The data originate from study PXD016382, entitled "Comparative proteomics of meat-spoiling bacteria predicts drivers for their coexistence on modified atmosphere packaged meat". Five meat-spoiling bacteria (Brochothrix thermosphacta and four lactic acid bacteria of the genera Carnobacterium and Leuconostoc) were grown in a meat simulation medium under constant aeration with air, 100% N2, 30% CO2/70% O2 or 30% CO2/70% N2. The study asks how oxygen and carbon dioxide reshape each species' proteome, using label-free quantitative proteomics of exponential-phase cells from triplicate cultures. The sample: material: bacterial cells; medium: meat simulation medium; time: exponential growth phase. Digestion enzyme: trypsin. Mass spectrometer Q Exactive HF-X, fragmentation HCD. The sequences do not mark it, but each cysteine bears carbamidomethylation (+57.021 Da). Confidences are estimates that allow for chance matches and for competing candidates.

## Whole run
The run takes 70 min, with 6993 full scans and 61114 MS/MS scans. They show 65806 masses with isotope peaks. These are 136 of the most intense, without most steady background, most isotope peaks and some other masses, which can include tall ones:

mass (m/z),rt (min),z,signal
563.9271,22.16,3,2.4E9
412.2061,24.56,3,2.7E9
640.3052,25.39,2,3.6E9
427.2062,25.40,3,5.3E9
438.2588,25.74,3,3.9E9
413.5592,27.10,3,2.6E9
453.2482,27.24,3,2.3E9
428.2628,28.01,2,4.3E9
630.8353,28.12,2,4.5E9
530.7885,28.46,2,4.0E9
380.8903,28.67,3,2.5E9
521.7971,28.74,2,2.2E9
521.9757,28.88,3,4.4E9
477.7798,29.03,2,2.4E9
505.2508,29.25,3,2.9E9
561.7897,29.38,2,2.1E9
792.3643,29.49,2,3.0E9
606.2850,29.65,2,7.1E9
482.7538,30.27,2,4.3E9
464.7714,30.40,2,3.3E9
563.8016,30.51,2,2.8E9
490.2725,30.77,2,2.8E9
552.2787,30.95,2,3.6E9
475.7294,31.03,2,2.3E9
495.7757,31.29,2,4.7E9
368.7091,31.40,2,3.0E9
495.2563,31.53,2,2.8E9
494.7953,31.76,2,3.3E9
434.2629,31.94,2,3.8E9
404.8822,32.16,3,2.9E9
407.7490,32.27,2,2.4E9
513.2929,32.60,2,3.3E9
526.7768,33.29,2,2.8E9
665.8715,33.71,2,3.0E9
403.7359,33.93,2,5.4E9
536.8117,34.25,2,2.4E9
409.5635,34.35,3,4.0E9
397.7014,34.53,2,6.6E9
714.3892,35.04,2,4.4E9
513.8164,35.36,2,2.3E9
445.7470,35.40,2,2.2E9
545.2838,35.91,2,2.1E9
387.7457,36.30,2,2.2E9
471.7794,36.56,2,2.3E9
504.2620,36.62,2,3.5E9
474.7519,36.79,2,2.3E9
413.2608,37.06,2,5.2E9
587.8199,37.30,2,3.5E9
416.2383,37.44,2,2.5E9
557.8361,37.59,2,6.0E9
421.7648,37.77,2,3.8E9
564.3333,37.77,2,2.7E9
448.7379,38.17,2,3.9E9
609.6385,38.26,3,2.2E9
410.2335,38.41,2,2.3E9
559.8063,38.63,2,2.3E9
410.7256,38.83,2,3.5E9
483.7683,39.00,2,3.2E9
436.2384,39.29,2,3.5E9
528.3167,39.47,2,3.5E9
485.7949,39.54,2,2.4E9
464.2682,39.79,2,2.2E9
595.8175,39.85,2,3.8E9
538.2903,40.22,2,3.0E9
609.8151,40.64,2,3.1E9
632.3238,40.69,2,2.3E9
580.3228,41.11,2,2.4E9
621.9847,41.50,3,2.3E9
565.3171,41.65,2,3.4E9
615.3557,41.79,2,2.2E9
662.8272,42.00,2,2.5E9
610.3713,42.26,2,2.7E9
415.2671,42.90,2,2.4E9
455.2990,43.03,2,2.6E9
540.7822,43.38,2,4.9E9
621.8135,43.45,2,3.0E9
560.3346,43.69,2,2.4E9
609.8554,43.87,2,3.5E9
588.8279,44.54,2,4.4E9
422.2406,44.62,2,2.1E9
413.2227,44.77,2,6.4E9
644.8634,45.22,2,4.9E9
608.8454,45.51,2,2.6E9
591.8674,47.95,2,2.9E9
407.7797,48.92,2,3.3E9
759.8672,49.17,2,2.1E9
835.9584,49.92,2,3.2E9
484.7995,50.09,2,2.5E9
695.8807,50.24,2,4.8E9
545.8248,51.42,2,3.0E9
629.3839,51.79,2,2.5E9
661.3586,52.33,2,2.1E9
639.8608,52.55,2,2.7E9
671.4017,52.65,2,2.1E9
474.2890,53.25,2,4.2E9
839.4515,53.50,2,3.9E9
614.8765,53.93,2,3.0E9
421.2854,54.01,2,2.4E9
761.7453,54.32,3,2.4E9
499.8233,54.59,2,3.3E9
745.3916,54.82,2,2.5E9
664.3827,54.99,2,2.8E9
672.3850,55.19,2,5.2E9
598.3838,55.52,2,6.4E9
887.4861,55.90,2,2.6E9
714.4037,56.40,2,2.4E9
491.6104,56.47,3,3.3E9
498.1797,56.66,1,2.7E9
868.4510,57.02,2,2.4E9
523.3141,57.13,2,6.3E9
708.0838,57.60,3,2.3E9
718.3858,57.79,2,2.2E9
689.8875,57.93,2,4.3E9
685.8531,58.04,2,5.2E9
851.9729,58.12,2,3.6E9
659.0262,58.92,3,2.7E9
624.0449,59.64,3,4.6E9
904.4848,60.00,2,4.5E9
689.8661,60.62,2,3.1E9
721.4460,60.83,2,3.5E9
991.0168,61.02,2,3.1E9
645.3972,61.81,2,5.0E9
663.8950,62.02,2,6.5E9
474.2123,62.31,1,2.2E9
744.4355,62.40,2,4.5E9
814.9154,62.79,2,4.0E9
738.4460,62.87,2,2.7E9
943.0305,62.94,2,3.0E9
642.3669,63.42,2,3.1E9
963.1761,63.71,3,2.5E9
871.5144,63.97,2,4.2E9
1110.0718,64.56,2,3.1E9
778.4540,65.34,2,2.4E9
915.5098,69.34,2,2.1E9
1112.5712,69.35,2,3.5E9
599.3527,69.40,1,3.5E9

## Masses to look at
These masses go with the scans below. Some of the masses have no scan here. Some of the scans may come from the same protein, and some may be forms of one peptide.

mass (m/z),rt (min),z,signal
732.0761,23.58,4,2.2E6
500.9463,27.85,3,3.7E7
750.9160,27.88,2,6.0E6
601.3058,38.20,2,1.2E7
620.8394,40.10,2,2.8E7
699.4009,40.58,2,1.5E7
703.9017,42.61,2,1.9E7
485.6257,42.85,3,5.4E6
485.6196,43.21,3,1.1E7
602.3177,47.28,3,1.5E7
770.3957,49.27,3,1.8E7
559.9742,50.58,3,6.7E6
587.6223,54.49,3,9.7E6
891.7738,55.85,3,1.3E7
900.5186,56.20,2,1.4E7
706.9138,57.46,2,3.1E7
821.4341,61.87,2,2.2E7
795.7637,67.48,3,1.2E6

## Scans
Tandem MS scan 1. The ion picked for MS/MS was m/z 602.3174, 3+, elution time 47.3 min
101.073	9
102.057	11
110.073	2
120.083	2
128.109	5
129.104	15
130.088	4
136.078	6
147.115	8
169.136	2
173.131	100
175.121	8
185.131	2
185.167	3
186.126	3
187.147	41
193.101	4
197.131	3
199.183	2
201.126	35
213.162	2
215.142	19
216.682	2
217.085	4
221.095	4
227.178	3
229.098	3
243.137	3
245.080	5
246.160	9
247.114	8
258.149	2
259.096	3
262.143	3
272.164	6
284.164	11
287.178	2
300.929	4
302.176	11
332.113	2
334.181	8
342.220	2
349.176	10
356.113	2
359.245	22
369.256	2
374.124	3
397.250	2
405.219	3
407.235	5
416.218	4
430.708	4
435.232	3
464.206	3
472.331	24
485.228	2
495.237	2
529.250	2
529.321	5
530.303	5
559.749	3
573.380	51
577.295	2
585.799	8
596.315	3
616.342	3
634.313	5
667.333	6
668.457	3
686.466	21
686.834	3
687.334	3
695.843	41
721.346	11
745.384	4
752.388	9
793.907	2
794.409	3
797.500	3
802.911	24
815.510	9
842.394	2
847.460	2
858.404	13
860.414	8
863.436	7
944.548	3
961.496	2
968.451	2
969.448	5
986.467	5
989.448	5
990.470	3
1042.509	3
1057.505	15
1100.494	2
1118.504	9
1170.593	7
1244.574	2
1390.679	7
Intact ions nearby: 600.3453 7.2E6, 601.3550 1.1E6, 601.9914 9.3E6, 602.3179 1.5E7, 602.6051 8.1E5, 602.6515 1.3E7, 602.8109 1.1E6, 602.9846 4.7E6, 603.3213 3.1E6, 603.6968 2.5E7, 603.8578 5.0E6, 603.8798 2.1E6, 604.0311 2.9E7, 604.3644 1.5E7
Ions assigned:
ion	m/z
a2	173.131
y13++	695.843
int TI-CO	187.147
b2	201.126
y15++	802.911
int TI	215.142
y1-H2O	129.104
y10	1057.505
y8	858.404
b3	302.176
y7	721.346
b3-H2O	284.164
y3	349.176
y14++	752.388
Imm-Q	101.073
int IGY	334.181
y11++	585.799
y1	147.115
y13	1390.679
y11	1170.593
int TIG	272.164
y12++	667.333
Imm-Y	136.078
y9	986.467
y6	634.313
y9-NH3	969.448
int GY	221.095
y1-NH3	130.088
int GY-CO	193.101
y4	464.206
y2	262.143
int TI-H2O	197.131
int TIGY	435.232
y13-NH3++	687.334
y13-H2O++	686.834
int GYLA	405.219
p-H2O+++	596.315
y15-H2O++ iso1	794.409
y9-H2O	968.451
y15-H2O++	793.907
b4-H2O	397.250
Imm-H	110.073
y9-NH3++	485.228
y5	577.295
int LA	185.131
int SGL	258.149
Call: TVTIGYLAQHSGLDSDK (almost certain, 99%)
Source protein: Multidrug ABC transporter ATP-binding protein (CKN69_00135, A0A7Z8D0Y3)
Another precursor seems to contribute: TGKELSEDEELTILAR (3+), giving y1 175.121, y2 246.160, b3 287.178, y3 359.245, b4 416.218, y4 472.331, y5 573.380, b6 616.342, y6 686.466, b7 745.384, y7 815.510, b8 860.414, y8 944.548, b10 1118.504

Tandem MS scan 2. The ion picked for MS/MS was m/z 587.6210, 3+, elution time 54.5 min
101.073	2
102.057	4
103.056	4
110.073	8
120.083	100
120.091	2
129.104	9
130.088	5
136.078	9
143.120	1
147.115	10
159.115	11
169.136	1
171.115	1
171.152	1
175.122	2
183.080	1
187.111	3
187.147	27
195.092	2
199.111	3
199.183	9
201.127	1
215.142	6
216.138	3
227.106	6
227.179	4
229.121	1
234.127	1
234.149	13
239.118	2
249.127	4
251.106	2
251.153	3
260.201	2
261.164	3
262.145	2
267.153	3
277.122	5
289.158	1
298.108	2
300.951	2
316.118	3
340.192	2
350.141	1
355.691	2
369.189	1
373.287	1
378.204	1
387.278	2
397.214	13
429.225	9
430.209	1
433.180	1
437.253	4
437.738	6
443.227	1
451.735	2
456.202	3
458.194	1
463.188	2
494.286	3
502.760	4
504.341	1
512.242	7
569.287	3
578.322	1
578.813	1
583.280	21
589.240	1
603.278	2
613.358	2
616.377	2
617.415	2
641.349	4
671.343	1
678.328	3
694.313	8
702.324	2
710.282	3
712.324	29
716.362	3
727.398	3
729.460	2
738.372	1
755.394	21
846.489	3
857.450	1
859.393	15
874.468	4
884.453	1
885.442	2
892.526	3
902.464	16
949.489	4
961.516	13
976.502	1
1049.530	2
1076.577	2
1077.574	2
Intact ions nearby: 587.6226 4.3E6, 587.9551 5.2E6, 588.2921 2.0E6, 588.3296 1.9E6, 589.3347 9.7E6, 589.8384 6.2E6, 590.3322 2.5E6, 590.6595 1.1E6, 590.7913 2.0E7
Ions assigned:
ion	m/z
Imm-F	120.083
y6	712.324
y5	583.280
b7	755.394
b8	902.464
y7	859.393
y3	397.214
y2	234.149
a2	159.115
y1	147.115
Imm-Y	136.078
y1-H2O	129.104
Imm-H	110.073
y6-H2O	694.313
y4	512.242
int FE	277.122
y1-NH3	130.088
b4	437.253
b6	641.349
a8	874.468
int FE-CO	249.127
Imm-E	102.057
int LH	251.153
int EAD	316.118
y3++	199.111
b2	187.111
y2-H2O	216.138
int HGFN	456.202
a7	727.398
int EAD-H2O	298.108
int YS	251.106
a6	613.358
b8-NH3	885.442
b8++	451.735
b9	1049.530
int FEAD	463.188
int HG	195.092
b8-H2O	884.453
b7-NH3	738.372
int ADY	350.141
b8-NH3++	443.227
b7++	378.204
Call: SVLHGFNFFEADYSK (almost certain, 99%)
Source protein: Multidrug ABC transporter ATP-binding protein (CKN69_00135, A0A7Z8D0Y3)

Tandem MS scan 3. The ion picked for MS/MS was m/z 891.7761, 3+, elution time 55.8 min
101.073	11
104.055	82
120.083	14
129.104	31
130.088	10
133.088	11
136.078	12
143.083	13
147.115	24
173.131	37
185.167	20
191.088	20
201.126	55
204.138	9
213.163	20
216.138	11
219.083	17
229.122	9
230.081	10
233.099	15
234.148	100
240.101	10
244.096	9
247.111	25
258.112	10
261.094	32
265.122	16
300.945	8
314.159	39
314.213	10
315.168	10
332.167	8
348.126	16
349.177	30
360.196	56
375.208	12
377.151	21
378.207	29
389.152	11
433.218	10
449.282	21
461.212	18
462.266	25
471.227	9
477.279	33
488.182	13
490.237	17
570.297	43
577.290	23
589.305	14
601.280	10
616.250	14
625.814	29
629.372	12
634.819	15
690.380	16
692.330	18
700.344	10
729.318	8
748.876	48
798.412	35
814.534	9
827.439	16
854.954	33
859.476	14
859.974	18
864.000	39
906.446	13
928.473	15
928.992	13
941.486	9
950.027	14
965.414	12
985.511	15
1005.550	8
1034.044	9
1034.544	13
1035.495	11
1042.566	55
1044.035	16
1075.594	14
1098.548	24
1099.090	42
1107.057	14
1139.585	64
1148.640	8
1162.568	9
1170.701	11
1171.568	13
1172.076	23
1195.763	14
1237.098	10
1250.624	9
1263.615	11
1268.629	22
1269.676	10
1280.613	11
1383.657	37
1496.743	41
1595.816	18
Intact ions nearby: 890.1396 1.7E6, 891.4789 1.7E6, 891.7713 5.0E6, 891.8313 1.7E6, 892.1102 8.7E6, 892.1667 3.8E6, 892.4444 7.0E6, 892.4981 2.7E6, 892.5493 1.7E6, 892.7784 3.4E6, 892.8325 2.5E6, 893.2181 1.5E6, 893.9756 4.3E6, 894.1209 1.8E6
Ions assigned:
ion	m/z
y2	234.148
Imm-M	104.055
y10	1139.585
b2	201.126
y13++	748.876
y10++	570.297
y13	1496.743
b3-H2O	314.159
a2	173.131
y12	1383.657
y14++	798.412
y15++	854.954
int ME	261.094
y1-H2O	129.104
y3	349.177
y11-H2O++	625.814
y4	462.266
y19-NH3++	1098.548
y1	147.115
y5	577.290
y20++ iso1	1172.076
y11	1268.629
int DNF	377.151
int LV-CO	185.167
int SM-CO	191.088
int LV	213.163
b4	461.212
y14	1595.816
y12++	692.330
int DNFL	490.237
int SM	219.083
y6	690.380
int SME	348.126
y7	827.439
y11++	634.819
y17++	985.511
int ME-CO	233.099
Imm-F	120.083
y19++	1107.057
y20++	1171.568
b8	965.414
int NFL	375.208
Imm-Q	101.073
int MEQ	389.152
y2-H2O	216.138
y22++	1280.613
y21++	1237.098
int EQ-H2O	240.101
a4	433.218
int EQ	258.112
y1-NH3	130.088
int DN	230.081
int QD	244.096
y20-H2O++	1162.568
y8	941.486
int LD	229.122
y11-H2O	1250.624
b3	332.167
Call: LSMEQDNFLVLDEPTNHLDIDSK (almost certain, 99%)
Source protein: Multidrug ABC transporter ATP-binding protein (CKN69_00135, A0A7Z8D0Y3)

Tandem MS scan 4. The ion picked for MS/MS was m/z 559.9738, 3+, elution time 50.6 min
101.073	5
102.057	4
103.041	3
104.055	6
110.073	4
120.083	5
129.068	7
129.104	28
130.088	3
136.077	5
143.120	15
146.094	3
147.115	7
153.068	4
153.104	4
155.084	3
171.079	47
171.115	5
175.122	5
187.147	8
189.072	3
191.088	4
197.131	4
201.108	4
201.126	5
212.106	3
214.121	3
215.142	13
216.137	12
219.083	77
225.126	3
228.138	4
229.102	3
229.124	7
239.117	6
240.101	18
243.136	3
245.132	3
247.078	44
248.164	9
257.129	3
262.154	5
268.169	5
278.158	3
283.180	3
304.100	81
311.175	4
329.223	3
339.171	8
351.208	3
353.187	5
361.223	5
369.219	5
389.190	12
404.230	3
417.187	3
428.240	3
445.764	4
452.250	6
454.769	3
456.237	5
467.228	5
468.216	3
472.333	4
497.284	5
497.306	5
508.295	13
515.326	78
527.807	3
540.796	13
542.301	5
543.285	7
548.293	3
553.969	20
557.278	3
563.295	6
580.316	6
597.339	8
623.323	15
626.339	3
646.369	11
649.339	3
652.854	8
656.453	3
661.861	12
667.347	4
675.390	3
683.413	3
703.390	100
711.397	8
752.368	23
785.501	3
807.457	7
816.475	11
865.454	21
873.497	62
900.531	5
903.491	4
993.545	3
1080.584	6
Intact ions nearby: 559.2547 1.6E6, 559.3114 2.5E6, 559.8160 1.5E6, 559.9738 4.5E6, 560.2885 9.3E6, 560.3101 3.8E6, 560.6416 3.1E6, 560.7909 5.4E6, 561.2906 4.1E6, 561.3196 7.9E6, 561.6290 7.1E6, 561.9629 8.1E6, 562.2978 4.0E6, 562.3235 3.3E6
Ions assigned:
ion	m/z
y6	752.368
y7	865.454
p-H2O+++	553.969
b2-NH3	240.101
y5	623.323
y4	508.295
y9++	540.796
y11++	661.861
y11-H2O++	652.854
y12++	711.397
y10++	597.339
b3-NH3	339.171
b2-H2O	239.117
y9	1080.584
b5-H2O	580.316
a1	101.073
Imm-F	120.083
y1	175.122
y3	361.223
y2	262.154
y8++	497.284
b4-H2O	467.228
b6-H2O	667.347
Imm-E	102.057
b4-NH3	468.216
b2	257.129
y8	993.545
int ISK	329.223
b8-H2O++	454.769
Call: QQVEISKLEDFVSR (almost certain, 99%)
Source protein: Multidrug ABC transporter ATP-binding protein (CKN69_00135, A0A7Z8D0Y3)
Another precursor seems to contribute: DMGIGMPGLTK (2+), giving y1 147.115, b2 247.078, y2 248.164, b3 304.100, b4 417.187, y5 515.326, y6 646.369, y7 703.390, y8 816.475, y9 873.497

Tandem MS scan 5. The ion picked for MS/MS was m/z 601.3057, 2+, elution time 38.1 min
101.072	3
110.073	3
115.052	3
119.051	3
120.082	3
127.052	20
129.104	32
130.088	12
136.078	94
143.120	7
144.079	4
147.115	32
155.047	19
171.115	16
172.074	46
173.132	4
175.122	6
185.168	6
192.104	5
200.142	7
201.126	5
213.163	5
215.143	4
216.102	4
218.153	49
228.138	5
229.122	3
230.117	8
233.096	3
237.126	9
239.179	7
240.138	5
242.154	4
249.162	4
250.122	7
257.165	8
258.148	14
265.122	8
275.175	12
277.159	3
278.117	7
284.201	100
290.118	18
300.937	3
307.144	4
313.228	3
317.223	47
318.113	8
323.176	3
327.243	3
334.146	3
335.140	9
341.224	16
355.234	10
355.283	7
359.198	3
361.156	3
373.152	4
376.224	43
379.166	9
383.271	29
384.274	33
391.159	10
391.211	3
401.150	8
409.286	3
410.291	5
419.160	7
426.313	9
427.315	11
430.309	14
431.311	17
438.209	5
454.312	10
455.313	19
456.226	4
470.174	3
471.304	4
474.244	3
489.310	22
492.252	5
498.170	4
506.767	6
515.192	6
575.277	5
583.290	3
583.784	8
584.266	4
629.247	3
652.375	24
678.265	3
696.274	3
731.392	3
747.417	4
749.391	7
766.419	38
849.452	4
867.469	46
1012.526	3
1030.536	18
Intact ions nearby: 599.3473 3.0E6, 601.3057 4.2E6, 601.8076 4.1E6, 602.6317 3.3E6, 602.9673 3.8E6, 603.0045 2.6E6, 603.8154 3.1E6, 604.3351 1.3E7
Ions assigned:
ion	m/z
Imm-Y	136.078
y7	867.469
b2	172.074
y3	376.224
y6	766.419
y1-H2O	129.104
y1	147.115
y5	652.375
y4	489.310
b2-NH3	155.047
y8	1030.536
y2-NH3	258.148
y2	275.175
y1-NH3	130.088
b3	335.140
int NYT	379.166
b3-NH3	318.113
y2-H2O	257.165
b4-NH3	419.160
y6-NH3	749.391
y8-H2O++	506.767
int TNYL	492.252
a2	144.079
y7-H2O	849.452
a3	307.144
y4-H2O	471.304
int NYT-H2O	361.156
y8-H2O	1012.526
y3-NH3	359.198
b6-NH3	696.274
Imm-Q	101.072
Call: GNYTNYLTQK (almost certain, 99%)
Source protein: Multidrug ABC transporter ATP-binding protein (CKN69_00135, A0A7Z8D0Y3)

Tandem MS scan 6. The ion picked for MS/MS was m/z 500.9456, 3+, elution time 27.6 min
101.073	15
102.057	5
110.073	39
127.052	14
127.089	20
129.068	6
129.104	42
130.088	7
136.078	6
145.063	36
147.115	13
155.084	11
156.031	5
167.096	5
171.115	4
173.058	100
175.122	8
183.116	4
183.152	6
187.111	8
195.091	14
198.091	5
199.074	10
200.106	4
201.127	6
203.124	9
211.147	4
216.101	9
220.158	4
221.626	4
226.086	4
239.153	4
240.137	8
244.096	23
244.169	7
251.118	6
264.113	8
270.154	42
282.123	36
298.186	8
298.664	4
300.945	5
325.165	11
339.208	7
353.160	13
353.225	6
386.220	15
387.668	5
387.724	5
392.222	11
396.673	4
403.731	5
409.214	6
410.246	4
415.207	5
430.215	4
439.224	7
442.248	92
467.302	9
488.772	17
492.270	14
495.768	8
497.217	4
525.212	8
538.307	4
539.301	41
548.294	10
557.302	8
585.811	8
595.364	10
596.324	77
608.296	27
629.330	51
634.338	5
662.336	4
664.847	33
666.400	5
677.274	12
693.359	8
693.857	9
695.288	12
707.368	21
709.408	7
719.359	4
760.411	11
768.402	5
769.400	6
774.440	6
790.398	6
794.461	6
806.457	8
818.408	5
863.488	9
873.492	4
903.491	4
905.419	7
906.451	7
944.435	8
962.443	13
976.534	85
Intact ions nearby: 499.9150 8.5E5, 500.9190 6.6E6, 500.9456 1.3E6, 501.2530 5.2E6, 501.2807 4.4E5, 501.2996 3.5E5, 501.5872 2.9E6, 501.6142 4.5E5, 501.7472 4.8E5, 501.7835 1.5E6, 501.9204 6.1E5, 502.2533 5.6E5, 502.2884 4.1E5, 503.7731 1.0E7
Ions assigned:
ion	m/z
y1-H2O	129.104
y6	608.296
y7	707.368
Imm-Q	101.073
y1	147.115
y4	392.222
b5	595.364
b4	467.302
b2-NH3	240.137
b5++	298.186
y9	906.451
y1-NH3	130.088
b7	794.461
y8-H2O++	409.214
b6	666.400
y8-NH3	818.408
b2-H2O	239.153
Call: KQPLQAQVTDSGTK (highly likely, 90%)
Source protein: Multidrug ABC transporter ATP-binding protein (CKN69_00135, A0A7Z8D0Y3)

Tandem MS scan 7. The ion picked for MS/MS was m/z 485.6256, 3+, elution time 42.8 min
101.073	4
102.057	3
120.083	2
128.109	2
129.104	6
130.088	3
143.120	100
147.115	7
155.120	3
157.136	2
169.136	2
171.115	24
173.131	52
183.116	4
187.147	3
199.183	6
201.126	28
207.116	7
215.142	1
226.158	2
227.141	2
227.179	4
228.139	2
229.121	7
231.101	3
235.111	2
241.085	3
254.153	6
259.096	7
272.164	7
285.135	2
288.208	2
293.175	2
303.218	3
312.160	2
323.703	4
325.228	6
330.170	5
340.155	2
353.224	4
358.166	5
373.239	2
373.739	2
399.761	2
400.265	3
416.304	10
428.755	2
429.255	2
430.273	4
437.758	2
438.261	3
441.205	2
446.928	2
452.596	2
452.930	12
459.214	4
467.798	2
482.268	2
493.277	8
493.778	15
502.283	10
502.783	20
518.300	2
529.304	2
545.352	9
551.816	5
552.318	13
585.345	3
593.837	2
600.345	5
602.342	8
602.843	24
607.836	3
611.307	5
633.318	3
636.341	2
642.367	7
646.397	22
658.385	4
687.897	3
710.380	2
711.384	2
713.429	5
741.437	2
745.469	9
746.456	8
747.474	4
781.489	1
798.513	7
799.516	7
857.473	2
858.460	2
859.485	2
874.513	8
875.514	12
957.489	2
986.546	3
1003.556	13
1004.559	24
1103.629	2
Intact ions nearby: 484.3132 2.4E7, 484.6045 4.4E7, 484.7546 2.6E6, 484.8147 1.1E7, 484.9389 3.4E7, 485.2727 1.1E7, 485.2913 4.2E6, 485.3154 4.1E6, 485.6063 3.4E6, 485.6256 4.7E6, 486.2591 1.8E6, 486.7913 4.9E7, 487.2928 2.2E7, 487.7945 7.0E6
Ions assigned:
ion	m/z
y1	147.115
y7	642.367
y1-H2O	129.104
b7	713.429
b6	600.345
y1-NH3	130.088
y6	585.345
y8	741.437
b5	529.304
y6++	293.175
Call: KTDAIALVGPNGIGK at M+1 (more likely than not, 75%)
Source protein: Multidrug ABC transporter ATP-binding protein (CKN69_00135, A0A7Z8D0Y3), if the peptide is right

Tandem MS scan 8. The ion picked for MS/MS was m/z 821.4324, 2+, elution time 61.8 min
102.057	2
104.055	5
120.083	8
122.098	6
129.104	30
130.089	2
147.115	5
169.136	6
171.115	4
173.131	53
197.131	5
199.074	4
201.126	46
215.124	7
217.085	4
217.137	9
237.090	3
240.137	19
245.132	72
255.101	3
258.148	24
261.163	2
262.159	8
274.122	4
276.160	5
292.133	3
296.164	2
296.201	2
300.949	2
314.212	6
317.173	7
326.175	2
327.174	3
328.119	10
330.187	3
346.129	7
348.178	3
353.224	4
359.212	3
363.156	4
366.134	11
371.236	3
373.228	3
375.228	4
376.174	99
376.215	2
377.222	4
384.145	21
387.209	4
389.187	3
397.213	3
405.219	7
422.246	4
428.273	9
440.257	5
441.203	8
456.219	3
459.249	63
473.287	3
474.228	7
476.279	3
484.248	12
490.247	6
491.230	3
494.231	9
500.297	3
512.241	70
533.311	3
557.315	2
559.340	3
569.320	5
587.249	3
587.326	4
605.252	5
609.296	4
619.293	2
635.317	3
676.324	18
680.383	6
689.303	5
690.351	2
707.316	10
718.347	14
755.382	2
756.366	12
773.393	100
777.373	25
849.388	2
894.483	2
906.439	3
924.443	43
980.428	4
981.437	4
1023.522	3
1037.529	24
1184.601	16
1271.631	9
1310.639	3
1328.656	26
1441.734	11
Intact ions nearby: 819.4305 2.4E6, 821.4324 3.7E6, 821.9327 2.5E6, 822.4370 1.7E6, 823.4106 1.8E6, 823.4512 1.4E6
Ions assigned:
ion	m/z
a2	173.131
b2	201.126
y8	924.443
y1-H2O	129.104
y12	1328.656
y7	777.373
y9	1037.529
y2-H2O	258.148
y6	676.324
y10	1184.601
y13	1441.734
y11	1271.631
Imm-F	120.083
int LGSF	405.219
b3	314.212
y1	147.115
b5-H2O	440.257
y2	276.160
b6-H2O	587.326
y3	375.228
int GSF-H2O	274.122
b4-H2O	353.224
int GSF	292.133
b4	371.236
y7++	389.187
y12-H2O	1310.639
y8-H2O	906.439
b3-H2O	296.201
y1-NH3	130.089
Imm-E	102.057
Call: SILGSFLFTGEDVEK (almost certain, 99%)
Source protein: Multidrug ABC transporter ATP-binding protein (CKN69_00135, A0A7Z8D0Y3)

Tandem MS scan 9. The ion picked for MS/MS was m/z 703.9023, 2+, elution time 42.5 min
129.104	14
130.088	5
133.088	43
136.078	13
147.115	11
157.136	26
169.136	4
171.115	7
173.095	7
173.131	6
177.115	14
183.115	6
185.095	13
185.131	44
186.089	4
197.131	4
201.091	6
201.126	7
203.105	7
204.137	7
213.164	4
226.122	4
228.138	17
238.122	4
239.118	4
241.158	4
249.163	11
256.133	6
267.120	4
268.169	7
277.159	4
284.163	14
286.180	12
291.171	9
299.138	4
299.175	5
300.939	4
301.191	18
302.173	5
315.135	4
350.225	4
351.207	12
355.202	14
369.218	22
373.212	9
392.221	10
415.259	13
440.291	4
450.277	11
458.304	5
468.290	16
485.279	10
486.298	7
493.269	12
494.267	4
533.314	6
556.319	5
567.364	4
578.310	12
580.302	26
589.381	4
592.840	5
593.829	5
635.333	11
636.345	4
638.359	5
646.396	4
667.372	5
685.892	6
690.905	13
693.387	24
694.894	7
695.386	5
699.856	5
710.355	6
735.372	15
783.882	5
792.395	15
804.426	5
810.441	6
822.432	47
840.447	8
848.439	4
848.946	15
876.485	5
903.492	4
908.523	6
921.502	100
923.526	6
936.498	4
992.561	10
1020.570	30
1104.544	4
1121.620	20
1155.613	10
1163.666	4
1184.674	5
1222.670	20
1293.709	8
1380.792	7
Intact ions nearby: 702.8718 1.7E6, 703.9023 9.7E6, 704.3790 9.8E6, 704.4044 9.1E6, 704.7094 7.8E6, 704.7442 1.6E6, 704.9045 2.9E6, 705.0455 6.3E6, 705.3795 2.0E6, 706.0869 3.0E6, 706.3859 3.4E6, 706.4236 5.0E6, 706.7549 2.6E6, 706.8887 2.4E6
Ions assigned:
ion	m/z
y9	921.502
y8	822.432
b2	185.131
y10	1020.570
y6	580.302
a2	157.136
y7	693.387
b4-H2O	369.218
y11	1121.620
y12	1222.670
b5-H2O	468.290
y1-H2O	129.104
int TTV-H2O	284.163
int TT-H2O	185.095
y5	493.269
b3	286.180
y1	147.115
y4	392.221
int ATTV	373.212
y3	291.171
y13	1293.709
int AT	173.095
p-H2O++	694.894
b3-H2O	268.169
int TT	203.105
int TV	201.126
b5	486.298
int TV-H2O	183.115
int TV-CO	173.131
y1-NH3	130.088
int TTV	302.173
a5	458.304
y8-H2O	804.426
y13-H2O++	638.359
p-NH3++	695.386
y9-H2O	903.492
b6-H2O	567.364
Call: IATTVVELSTTGSK (almost certain, 99%)
Source protein: a variant or close relative of Multidrug ABC transporter ATP-binding protein (CKN69_00135, A0A7Z8D0Y3)

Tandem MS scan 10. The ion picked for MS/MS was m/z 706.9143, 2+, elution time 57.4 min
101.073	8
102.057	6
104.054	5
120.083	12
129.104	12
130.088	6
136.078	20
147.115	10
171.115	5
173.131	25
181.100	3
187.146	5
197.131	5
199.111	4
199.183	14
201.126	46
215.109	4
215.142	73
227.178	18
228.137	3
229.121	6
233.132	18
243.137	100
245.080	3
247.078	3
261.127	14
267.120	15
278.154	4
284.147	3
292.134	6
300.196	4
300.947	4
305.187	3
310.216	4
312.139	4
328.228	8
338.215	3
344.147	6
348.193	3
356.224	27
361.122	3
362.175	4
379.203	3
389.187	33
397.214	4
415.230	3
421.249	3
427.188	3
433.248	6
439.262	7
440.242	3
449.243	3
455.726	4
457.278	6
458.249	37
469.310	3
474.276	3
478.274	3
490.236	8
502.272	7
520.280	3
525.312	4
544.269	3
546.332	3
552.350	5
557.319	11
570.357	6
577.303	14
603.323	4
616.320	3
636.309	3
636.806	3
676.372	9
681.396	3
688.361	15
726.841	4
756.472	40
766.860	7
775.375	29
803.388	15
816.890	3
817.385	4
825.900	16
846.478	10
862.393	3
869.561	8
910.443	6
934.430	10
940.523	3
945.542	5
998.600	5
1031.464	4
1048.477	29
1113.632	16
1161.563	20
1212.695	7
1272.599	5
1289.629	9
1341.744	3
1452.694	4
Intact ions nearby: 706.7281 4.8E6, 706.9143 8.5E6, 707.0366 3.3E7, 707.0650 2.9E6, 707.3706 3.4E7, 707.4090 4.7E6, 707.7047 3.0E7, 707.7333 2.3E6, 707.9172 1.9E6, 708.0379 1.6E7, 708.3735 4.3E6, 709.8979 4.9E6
Ions assigned:
ion	m/z
b2	201.126
y7	756.472
a2	173.131
y10	1113.632
y1-H2O	129.104
y10++	557.319
y1	147.115
Imm-Q	101.073
y8	869.561
y11	1212.695
y4	433.248
Imm-E	102.057
y1-NH3	130.088
y9	998.600
b4-H2O	397.214
b3	300.196
y5	546.332
b5	544.269
y3	305.187
Call: SLVDELPLIQGTK (almost certain, 99%)
Source protein: Multidrug ABC transporter ATP-binding protein (CKN69_00135, A0A7Z8D0Y3)

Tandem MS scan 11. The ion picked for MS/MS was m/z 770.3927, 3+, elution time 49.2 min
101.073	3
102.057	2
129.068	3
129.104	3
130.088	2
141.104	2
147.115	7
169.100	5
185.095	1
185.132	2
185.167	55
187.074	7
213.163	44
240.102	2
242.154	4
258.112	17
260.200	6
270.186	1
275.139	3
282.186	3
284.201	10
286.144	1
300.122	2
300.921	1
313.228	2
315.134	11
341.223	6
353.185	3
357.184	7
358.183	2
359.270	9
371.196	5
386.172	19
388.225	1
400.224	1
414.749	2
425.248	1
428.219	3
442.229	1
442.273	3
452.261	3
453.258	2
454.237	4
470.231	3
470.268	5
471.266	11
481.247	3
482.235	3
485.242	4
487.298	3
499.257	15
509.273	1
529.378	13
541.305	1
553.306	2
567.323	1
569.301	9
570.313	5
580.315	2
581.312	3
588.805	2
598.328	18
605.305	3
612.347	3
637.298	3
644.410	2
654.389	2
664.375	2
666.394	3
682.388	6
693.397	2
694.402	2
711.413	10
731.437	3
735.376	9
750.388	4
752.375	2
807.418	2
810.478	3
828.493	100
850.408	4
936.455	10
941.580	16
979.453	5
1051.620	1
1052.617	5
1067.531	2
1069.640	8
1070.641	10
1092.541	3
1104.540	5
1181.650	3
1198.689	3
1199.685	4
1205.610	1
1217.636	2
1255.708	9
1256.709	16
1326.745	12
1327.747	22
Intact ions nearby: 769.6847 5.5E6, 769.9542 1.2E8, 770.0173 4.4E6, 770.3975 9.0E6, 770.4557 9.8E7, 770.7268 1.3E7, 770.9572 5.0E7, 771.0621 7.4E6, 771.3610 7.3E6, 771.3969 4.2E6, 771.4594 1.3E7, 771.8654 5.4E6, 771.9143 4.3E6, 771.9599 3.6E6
Ions assigned:
ion	m/z
b8	936.455
y6	735.376
y1	147.115
y8	979.453
b10	1104.540
b6	750.388
y7	850.408
y9	1092.541
Imm-Q	101.073
b5	637.298
y1-H2O	129.104
Imm-E	102.057
y1-NH3	130.088
b11	1217.636
b7	807.418
y10	1205.610
y4	509.273
Call: HLEEQLGEPALLEDPEAYQK (highly likely, 90%)
Source protein: Multidrug ABC transporter ATP-binding protein (CKN69_00135, A0A7Z8D0Y3)
Another precursor seems to contribute: VIAGEQIPSDGIVLK (2+), giving b2 213.163, y2 260.200, b3 284.201, b4 341.223, y3 359.270, b5 470.268, y5 529.378, b6 598.328, y6 644.410, b7 711.413, y7 731.437, y8 828.493, y9 941.580, y10 1069.640, y11 1198.689, y12 1255.708, y13 1326.745

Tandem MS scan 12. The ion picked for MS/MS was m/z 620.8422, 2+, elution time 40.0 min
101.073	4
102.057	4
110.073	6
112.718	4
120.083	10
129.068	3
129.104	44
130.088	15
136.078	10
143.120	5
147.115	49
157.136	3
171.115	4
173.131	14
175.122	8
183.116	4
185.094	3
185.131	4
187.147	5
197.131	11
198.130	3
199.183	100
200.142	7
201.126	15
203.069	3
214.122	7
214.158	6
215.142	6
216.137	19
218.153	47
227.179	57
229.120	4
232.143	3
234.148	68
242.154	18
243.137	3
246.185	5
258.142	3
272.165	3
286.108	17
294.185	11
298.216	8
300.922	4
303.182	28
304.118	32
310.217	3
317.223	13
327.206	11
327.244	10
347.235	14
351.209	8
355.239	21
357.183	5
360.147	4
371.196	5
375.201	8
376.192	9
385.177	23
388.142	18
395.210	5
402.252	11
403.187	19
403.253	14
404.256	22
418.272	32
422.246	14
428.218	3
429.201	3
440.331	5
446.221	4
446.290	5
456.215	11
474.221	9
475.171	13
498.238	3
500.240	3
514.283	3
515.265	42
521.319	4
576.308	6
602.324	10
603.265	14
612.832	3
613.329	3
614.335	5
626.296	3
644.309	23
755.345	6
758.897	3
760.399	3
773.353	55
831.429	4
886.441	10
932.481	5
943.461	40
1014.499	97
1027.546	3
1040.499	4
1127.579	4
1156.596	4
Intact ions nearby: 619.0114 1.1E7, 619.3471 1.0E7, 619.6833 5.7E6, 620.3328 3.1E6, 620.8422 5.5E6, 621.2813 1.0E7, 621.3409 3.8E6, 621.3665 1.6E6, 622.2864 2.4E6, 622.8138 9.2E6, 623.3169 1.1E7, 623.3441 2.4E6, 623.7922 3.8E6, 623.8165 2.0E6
Ions assigned:
ion	m/z
a2	199.183
y10	1014.499
b2	227.179
y7	773.353
y5	515.265
y9	943.461
y3	303.182
y6	644.309
b4	355.239
int IAG	242.154
y8	886.441
a4	327.244
b3	298.216
y1	175.122
y7-H2O	755.345
int AGIE	371.196
y11	1127.579
Imm-E	102.057
y5-NH3	498.238
int GIEE	429.201
y6-H2O	626.296
y2	232.143
Call: IIAGIEEPDAGR (almost certain, 99%)
Source protein: Multidrug ABC transporter ATP-binding protein (CKN69_00135, A0A7Z8D0Y3)

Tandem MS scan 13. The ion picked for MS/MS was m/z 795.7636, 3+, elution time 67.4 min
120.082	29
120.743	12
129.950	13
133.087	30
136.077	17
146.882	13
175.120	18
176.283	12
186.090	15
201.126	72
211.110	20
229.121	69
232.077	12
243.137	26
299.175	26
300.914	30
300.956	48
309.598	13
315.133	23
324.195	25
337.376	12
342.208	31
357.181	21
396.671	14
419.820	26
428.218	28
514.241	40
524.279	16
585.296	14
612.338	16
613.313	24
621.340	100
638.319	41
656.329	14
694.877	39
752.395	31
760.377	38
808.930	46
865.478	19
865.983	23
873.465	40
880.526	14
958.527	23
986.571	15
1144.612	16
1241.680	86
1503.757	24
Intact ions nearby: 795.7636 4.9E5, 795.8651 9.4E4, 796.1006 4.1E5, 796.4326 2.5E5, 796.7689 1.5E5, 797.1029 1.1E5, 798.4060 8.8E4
Ions assigned:
ion	m/z
y11++	621.340
y11	1241.680
a2	201.126
b2	229.121
y14++	808.930
b6-H2O	638.319
y7	873.465
y4	514.241
y12++	694.877
y6	760.377
y13++	752.395
b3	342.208
Imm-F	120.082
int LENA	428.218
int LE	243.137
int NAL	299.175
b3-H2O	324.195
y5	613.313
y13	1503.757
y15++ iso1	865.983
int ENA	315.133
int LEN	357.181
b2-H2O	211.110
y15++	865.478
y1	175.120
y11-H2O++	612.338
y10	1144.612
int NA	186.090
b6	656.329
b5	585.296
Call: EVLENALIDFPGTILFVSHDR (almost certain, 99%)
Source protein: Multidrug ABC transporter ATP-binding protein (CKN69_00135, A0A7Z8D0Y3)

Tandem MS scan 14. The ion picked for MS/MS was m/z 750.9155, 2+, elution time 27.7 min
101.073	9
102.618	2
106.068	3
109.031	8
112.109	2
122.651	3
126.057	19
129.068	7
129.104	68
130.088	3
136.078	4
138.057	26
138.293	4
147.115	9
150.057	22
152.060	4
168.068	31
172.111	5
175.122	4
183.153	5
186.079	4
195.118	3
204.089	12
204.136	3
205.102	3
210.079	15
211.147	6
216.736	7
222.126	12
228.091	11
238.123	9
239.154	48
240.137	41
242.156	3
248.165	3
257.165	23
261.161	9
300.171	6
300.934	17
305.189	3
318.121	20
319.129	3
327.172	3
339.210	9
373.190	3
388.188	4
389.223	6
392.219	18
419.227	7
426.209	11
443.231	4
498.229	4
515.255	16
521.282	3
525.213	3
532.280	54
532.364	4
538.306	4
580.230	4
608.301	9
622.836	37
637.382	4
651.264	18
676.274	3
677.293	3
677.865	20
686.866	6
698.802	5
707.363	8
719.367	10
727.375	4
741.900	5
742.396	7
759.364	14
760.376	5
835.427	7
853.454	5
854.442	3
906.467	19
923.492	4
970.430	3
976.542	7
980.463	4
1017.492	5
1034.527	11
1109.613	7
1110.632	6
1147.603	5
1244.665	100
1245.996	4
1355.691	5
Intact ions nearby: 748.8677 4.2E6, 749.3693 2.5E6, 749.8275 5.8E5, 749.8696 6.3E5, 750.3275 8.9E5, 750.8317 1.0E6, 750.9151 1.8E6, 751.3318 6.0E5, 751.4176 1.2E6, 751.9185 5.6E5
The same neutral mass as scan 6, at another charge and at about the same time. Shared peaks include scan 6's y1, y4, y6, y7 and y9.
Ions assigned:
ion	m/z
y12	1244.665
y1-H2O	129.104
b2-H2O	239.154
b2-NH3	240.137
y12++	622.836
b2	257.165
b13++	677.865
y9	906.467
y4	392.219
y10	1034.527
int QPL	339.210
Imm-Q	101.073
y6	608.301
y1	147.115
y7	707.363
p-NH3++	742.396
y8	835.427
b10	1109.613
b7-NH3++	389.223
y13++	686.866
p-H2O++	741.900
y10-NH3	1017.492
y13-NH3	1355.691
y11	1147.603
int PLQAQ	538.306
y1-NH3	130.088
y2	248.165
y3	305.189
Call: KQPLQAQVTDSGTK (almost certain, 99%)
Source protein: Multidrug ABC transporter ATP-binding protein (CKN69_00135, A0A7Z8D0Y3)

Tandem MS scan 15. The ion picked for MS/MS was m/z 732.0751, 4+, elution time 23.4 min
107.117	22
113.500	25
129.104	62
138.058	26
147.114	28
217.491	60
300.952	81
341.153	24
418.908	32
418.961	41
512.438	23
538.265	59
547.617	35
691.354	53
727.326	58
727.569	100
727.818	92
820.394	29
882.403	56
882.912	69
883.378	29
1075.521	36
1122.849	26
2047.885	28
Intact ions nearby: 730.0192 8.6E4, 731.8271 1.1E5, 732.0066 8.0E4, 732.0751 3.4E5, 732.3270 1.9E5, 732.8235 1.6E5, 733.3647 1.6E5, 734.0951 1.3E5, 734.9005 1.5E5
Ions assigned: none made
Call: no reliable match

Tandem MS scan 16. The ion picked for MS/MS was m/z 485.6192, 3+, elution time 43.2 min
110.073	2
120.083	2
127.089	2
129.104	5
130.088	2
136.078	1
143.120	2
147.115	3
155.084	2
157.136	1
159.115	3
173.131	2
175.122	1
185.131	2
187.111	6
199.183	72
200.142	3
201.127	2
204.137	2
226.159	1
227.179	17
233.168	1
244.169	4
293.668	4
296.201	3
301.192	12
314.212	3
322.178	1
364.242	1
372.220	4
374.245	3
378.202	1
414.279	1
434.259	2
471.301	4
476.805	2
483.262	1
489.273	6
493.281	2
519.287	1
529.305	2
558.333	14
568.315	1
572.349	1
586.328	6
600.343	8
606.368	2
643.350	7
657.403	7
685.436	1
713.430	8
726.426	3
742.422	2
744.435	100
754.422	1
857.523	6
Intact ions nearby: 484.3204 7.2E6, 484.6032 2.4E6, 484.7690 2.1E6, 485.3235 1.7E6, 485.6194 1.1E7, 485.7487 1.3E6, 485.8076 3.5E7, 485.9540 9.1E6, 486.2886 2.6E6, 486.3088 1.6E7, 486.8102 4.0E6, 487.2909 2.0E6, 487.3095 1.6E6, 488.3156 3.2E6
Ions assigned:
ion	m/z
b6	600.343
b7	713.430
y7	643.350
y2-NH3	187.111
y5	489.273
y6	586.328
y1-H2O	129.104
y6++	293.668
y1	147.115
y4	374.245
y3++	159.115
y8	742.422
b5	529.305
y2	204.137
y1-NH3	130.088
y7++	322.178
a6	572.349
a7	685.436
Call: KTDAIALVGPN(+0.98)GIGK (almost certain, 98%)
Source protein: Multidrug ABC transporter ATP-binding protein (CKN69_00135, A0A7Z8D0Y3)

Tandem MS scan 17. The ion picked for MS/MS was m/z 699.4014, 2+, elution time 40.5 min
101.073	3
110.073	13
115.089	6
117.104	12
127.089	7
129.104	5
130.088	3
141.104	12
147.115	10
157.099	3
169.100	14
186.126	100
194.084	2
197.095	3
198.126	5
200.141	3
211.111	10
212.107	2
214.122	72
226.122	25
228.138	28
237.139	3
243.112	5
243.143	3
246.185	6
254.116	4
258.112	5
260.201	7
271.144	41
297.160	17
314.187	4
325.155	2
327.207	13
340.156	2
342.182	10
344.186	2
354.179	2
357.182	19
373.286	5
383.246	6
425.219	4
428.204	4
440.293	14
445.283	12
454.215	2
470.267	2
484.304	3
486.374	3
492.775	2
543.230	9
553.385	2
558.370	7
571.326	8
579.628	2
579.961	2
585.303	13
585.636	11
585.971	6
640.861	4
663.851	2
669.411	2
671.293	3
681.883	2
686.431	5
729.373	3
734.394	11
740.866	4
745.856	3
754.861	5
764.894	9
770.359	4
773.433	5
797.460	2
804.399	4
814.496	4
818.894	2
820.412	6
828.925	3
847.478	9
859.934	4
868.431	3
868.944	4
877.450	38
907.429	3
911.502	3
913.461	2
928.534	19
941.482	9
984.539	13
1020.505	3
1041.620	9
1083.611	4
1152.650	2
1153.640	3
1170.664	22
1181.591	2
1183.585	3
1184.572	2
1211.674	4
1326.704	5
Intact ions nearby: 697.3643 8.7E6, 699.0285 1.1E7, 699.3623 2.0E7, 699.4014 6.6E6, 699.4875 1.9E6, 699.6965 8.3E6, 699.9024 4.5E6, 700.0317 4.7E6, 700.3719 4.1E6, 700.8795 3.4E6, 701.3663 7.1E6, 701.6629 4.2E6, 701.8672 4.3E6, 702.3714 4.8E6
Ions assigned:
ion	m/z
b2	228.138
y10	1170.664
y8	928.534
b3	357.182
y4	445.283
b2-NH3	211.111
y1	147.115
y9	1041.620
y5	558.370
y2	260.201
y1-H2O	129.104
y6	686.431
y11-H2O++	640.861
y7	814.496
y1-NH3	130.088
Imm-Q	101.073
y10-NH3	1153.640
y8-NH3	911.502
a2	200.141
b3-NH3	340.156
y10-H2O	1152.650
b4	470.267
y7-NH3	797.460
Call: VQEINQQLGQLK (almost certain, 99%)
Source protein: Multidrug ABC transporter ATP-binding protein (CKN69_00135, A0A7Z8D0Y3)

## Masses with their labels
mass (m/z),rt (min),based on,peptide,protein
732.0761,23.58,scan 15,unlabelled,-
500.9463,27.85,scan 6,KQPLQAQVTDSGTK,Multidrug ABC transporter ATP-binding protein (A0A7Z8D0Y3)
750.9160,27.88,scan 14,KQPLQAQVTDSGTK,Multidrug ABC transporter ATP-binding protein (A0A7Z8D0Y3)
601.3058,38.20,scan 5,GNYTNYLTQK,Multidrug ABC transporter ATP-binding protein (A0A7Z8D0Y3)
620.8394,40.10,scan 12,IIAGIEEPDAGR,Multidrug ABC transporter ATP-binding protein (A0A7Z8D0Y3)
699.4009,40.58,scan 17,VQEINQQLGQLK,Multidrug ABC transporter ATP-binding protein (A0A7Z8D0Y3)
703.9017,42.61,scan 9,IATTVVELSTTGSK,a variant or close relative of Multidrug ABC transporter ATP-binding protein (A0A7Z8D0Y3)
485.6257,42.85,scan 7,KTDAIALVGPNGIGK at M+1 (uncertain),"Multidrug ABC transporter ATP-binding protein (A0A7Z8D0Y3), if the peptide is right"
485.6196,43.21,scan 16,KTDAIALVGPN(+0.98)GIGK,Multidrug ABC transporter ATP-binding protein (A0A7Z8D0Y3)
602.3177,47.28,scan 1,TVTIGYLAQHSGLDSDK,Multidrug ABC transporter ATP-binding protein (A0A7Z8D0Y3)
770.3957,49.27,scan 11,HLEEQLGEPALLEDPEAYQK,Multidrug ABC transporter ATP-binding protein (A0A7Z8D0Y3)
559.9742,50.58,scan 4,QQVEISKLEDFVSR,Multidrug ABC transporter ATP-binding protein (A0A7Z8D0Y3)
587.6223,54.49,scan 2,SVLHGFNFFEADYSK,Multidrug ABC transporter ATP-binding protein (A0A7Z8D0Y3)
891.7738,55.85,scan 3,LSMEQDNFLVLDEPTNHLDIDSK,Multidrug ABC transporter ATP-binding protein (A0A7Z8D0Y3)
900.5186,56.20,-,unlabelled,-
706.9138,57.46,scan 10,SLVDELPLIQGTK,Multidrug ABC transporter ATP-binding protein (A0A7Z8D0Y3)
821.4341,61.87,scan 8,SILGSFLFTGEDVEK,Multidrug ABC transporter ATP-binding protein (A0A7Z8D0Y3)
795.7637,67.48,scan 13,EVLENALIDFPGTILFVSHDR,Multidrug ABC transporter ATP-binding protein (A0A7Z8D0Y3)

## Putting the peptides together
- Scans 1, 2, 3, 4, 5, 6, 8, 9, 10, 11, 12, 13, 14, 16 and 17: 14 peptides of Multidrug ABC transporter ATP-binding protein (CKN69_00135, A0A7Z8D0Y3) or of its close relatives. Scan 7 may belong here too.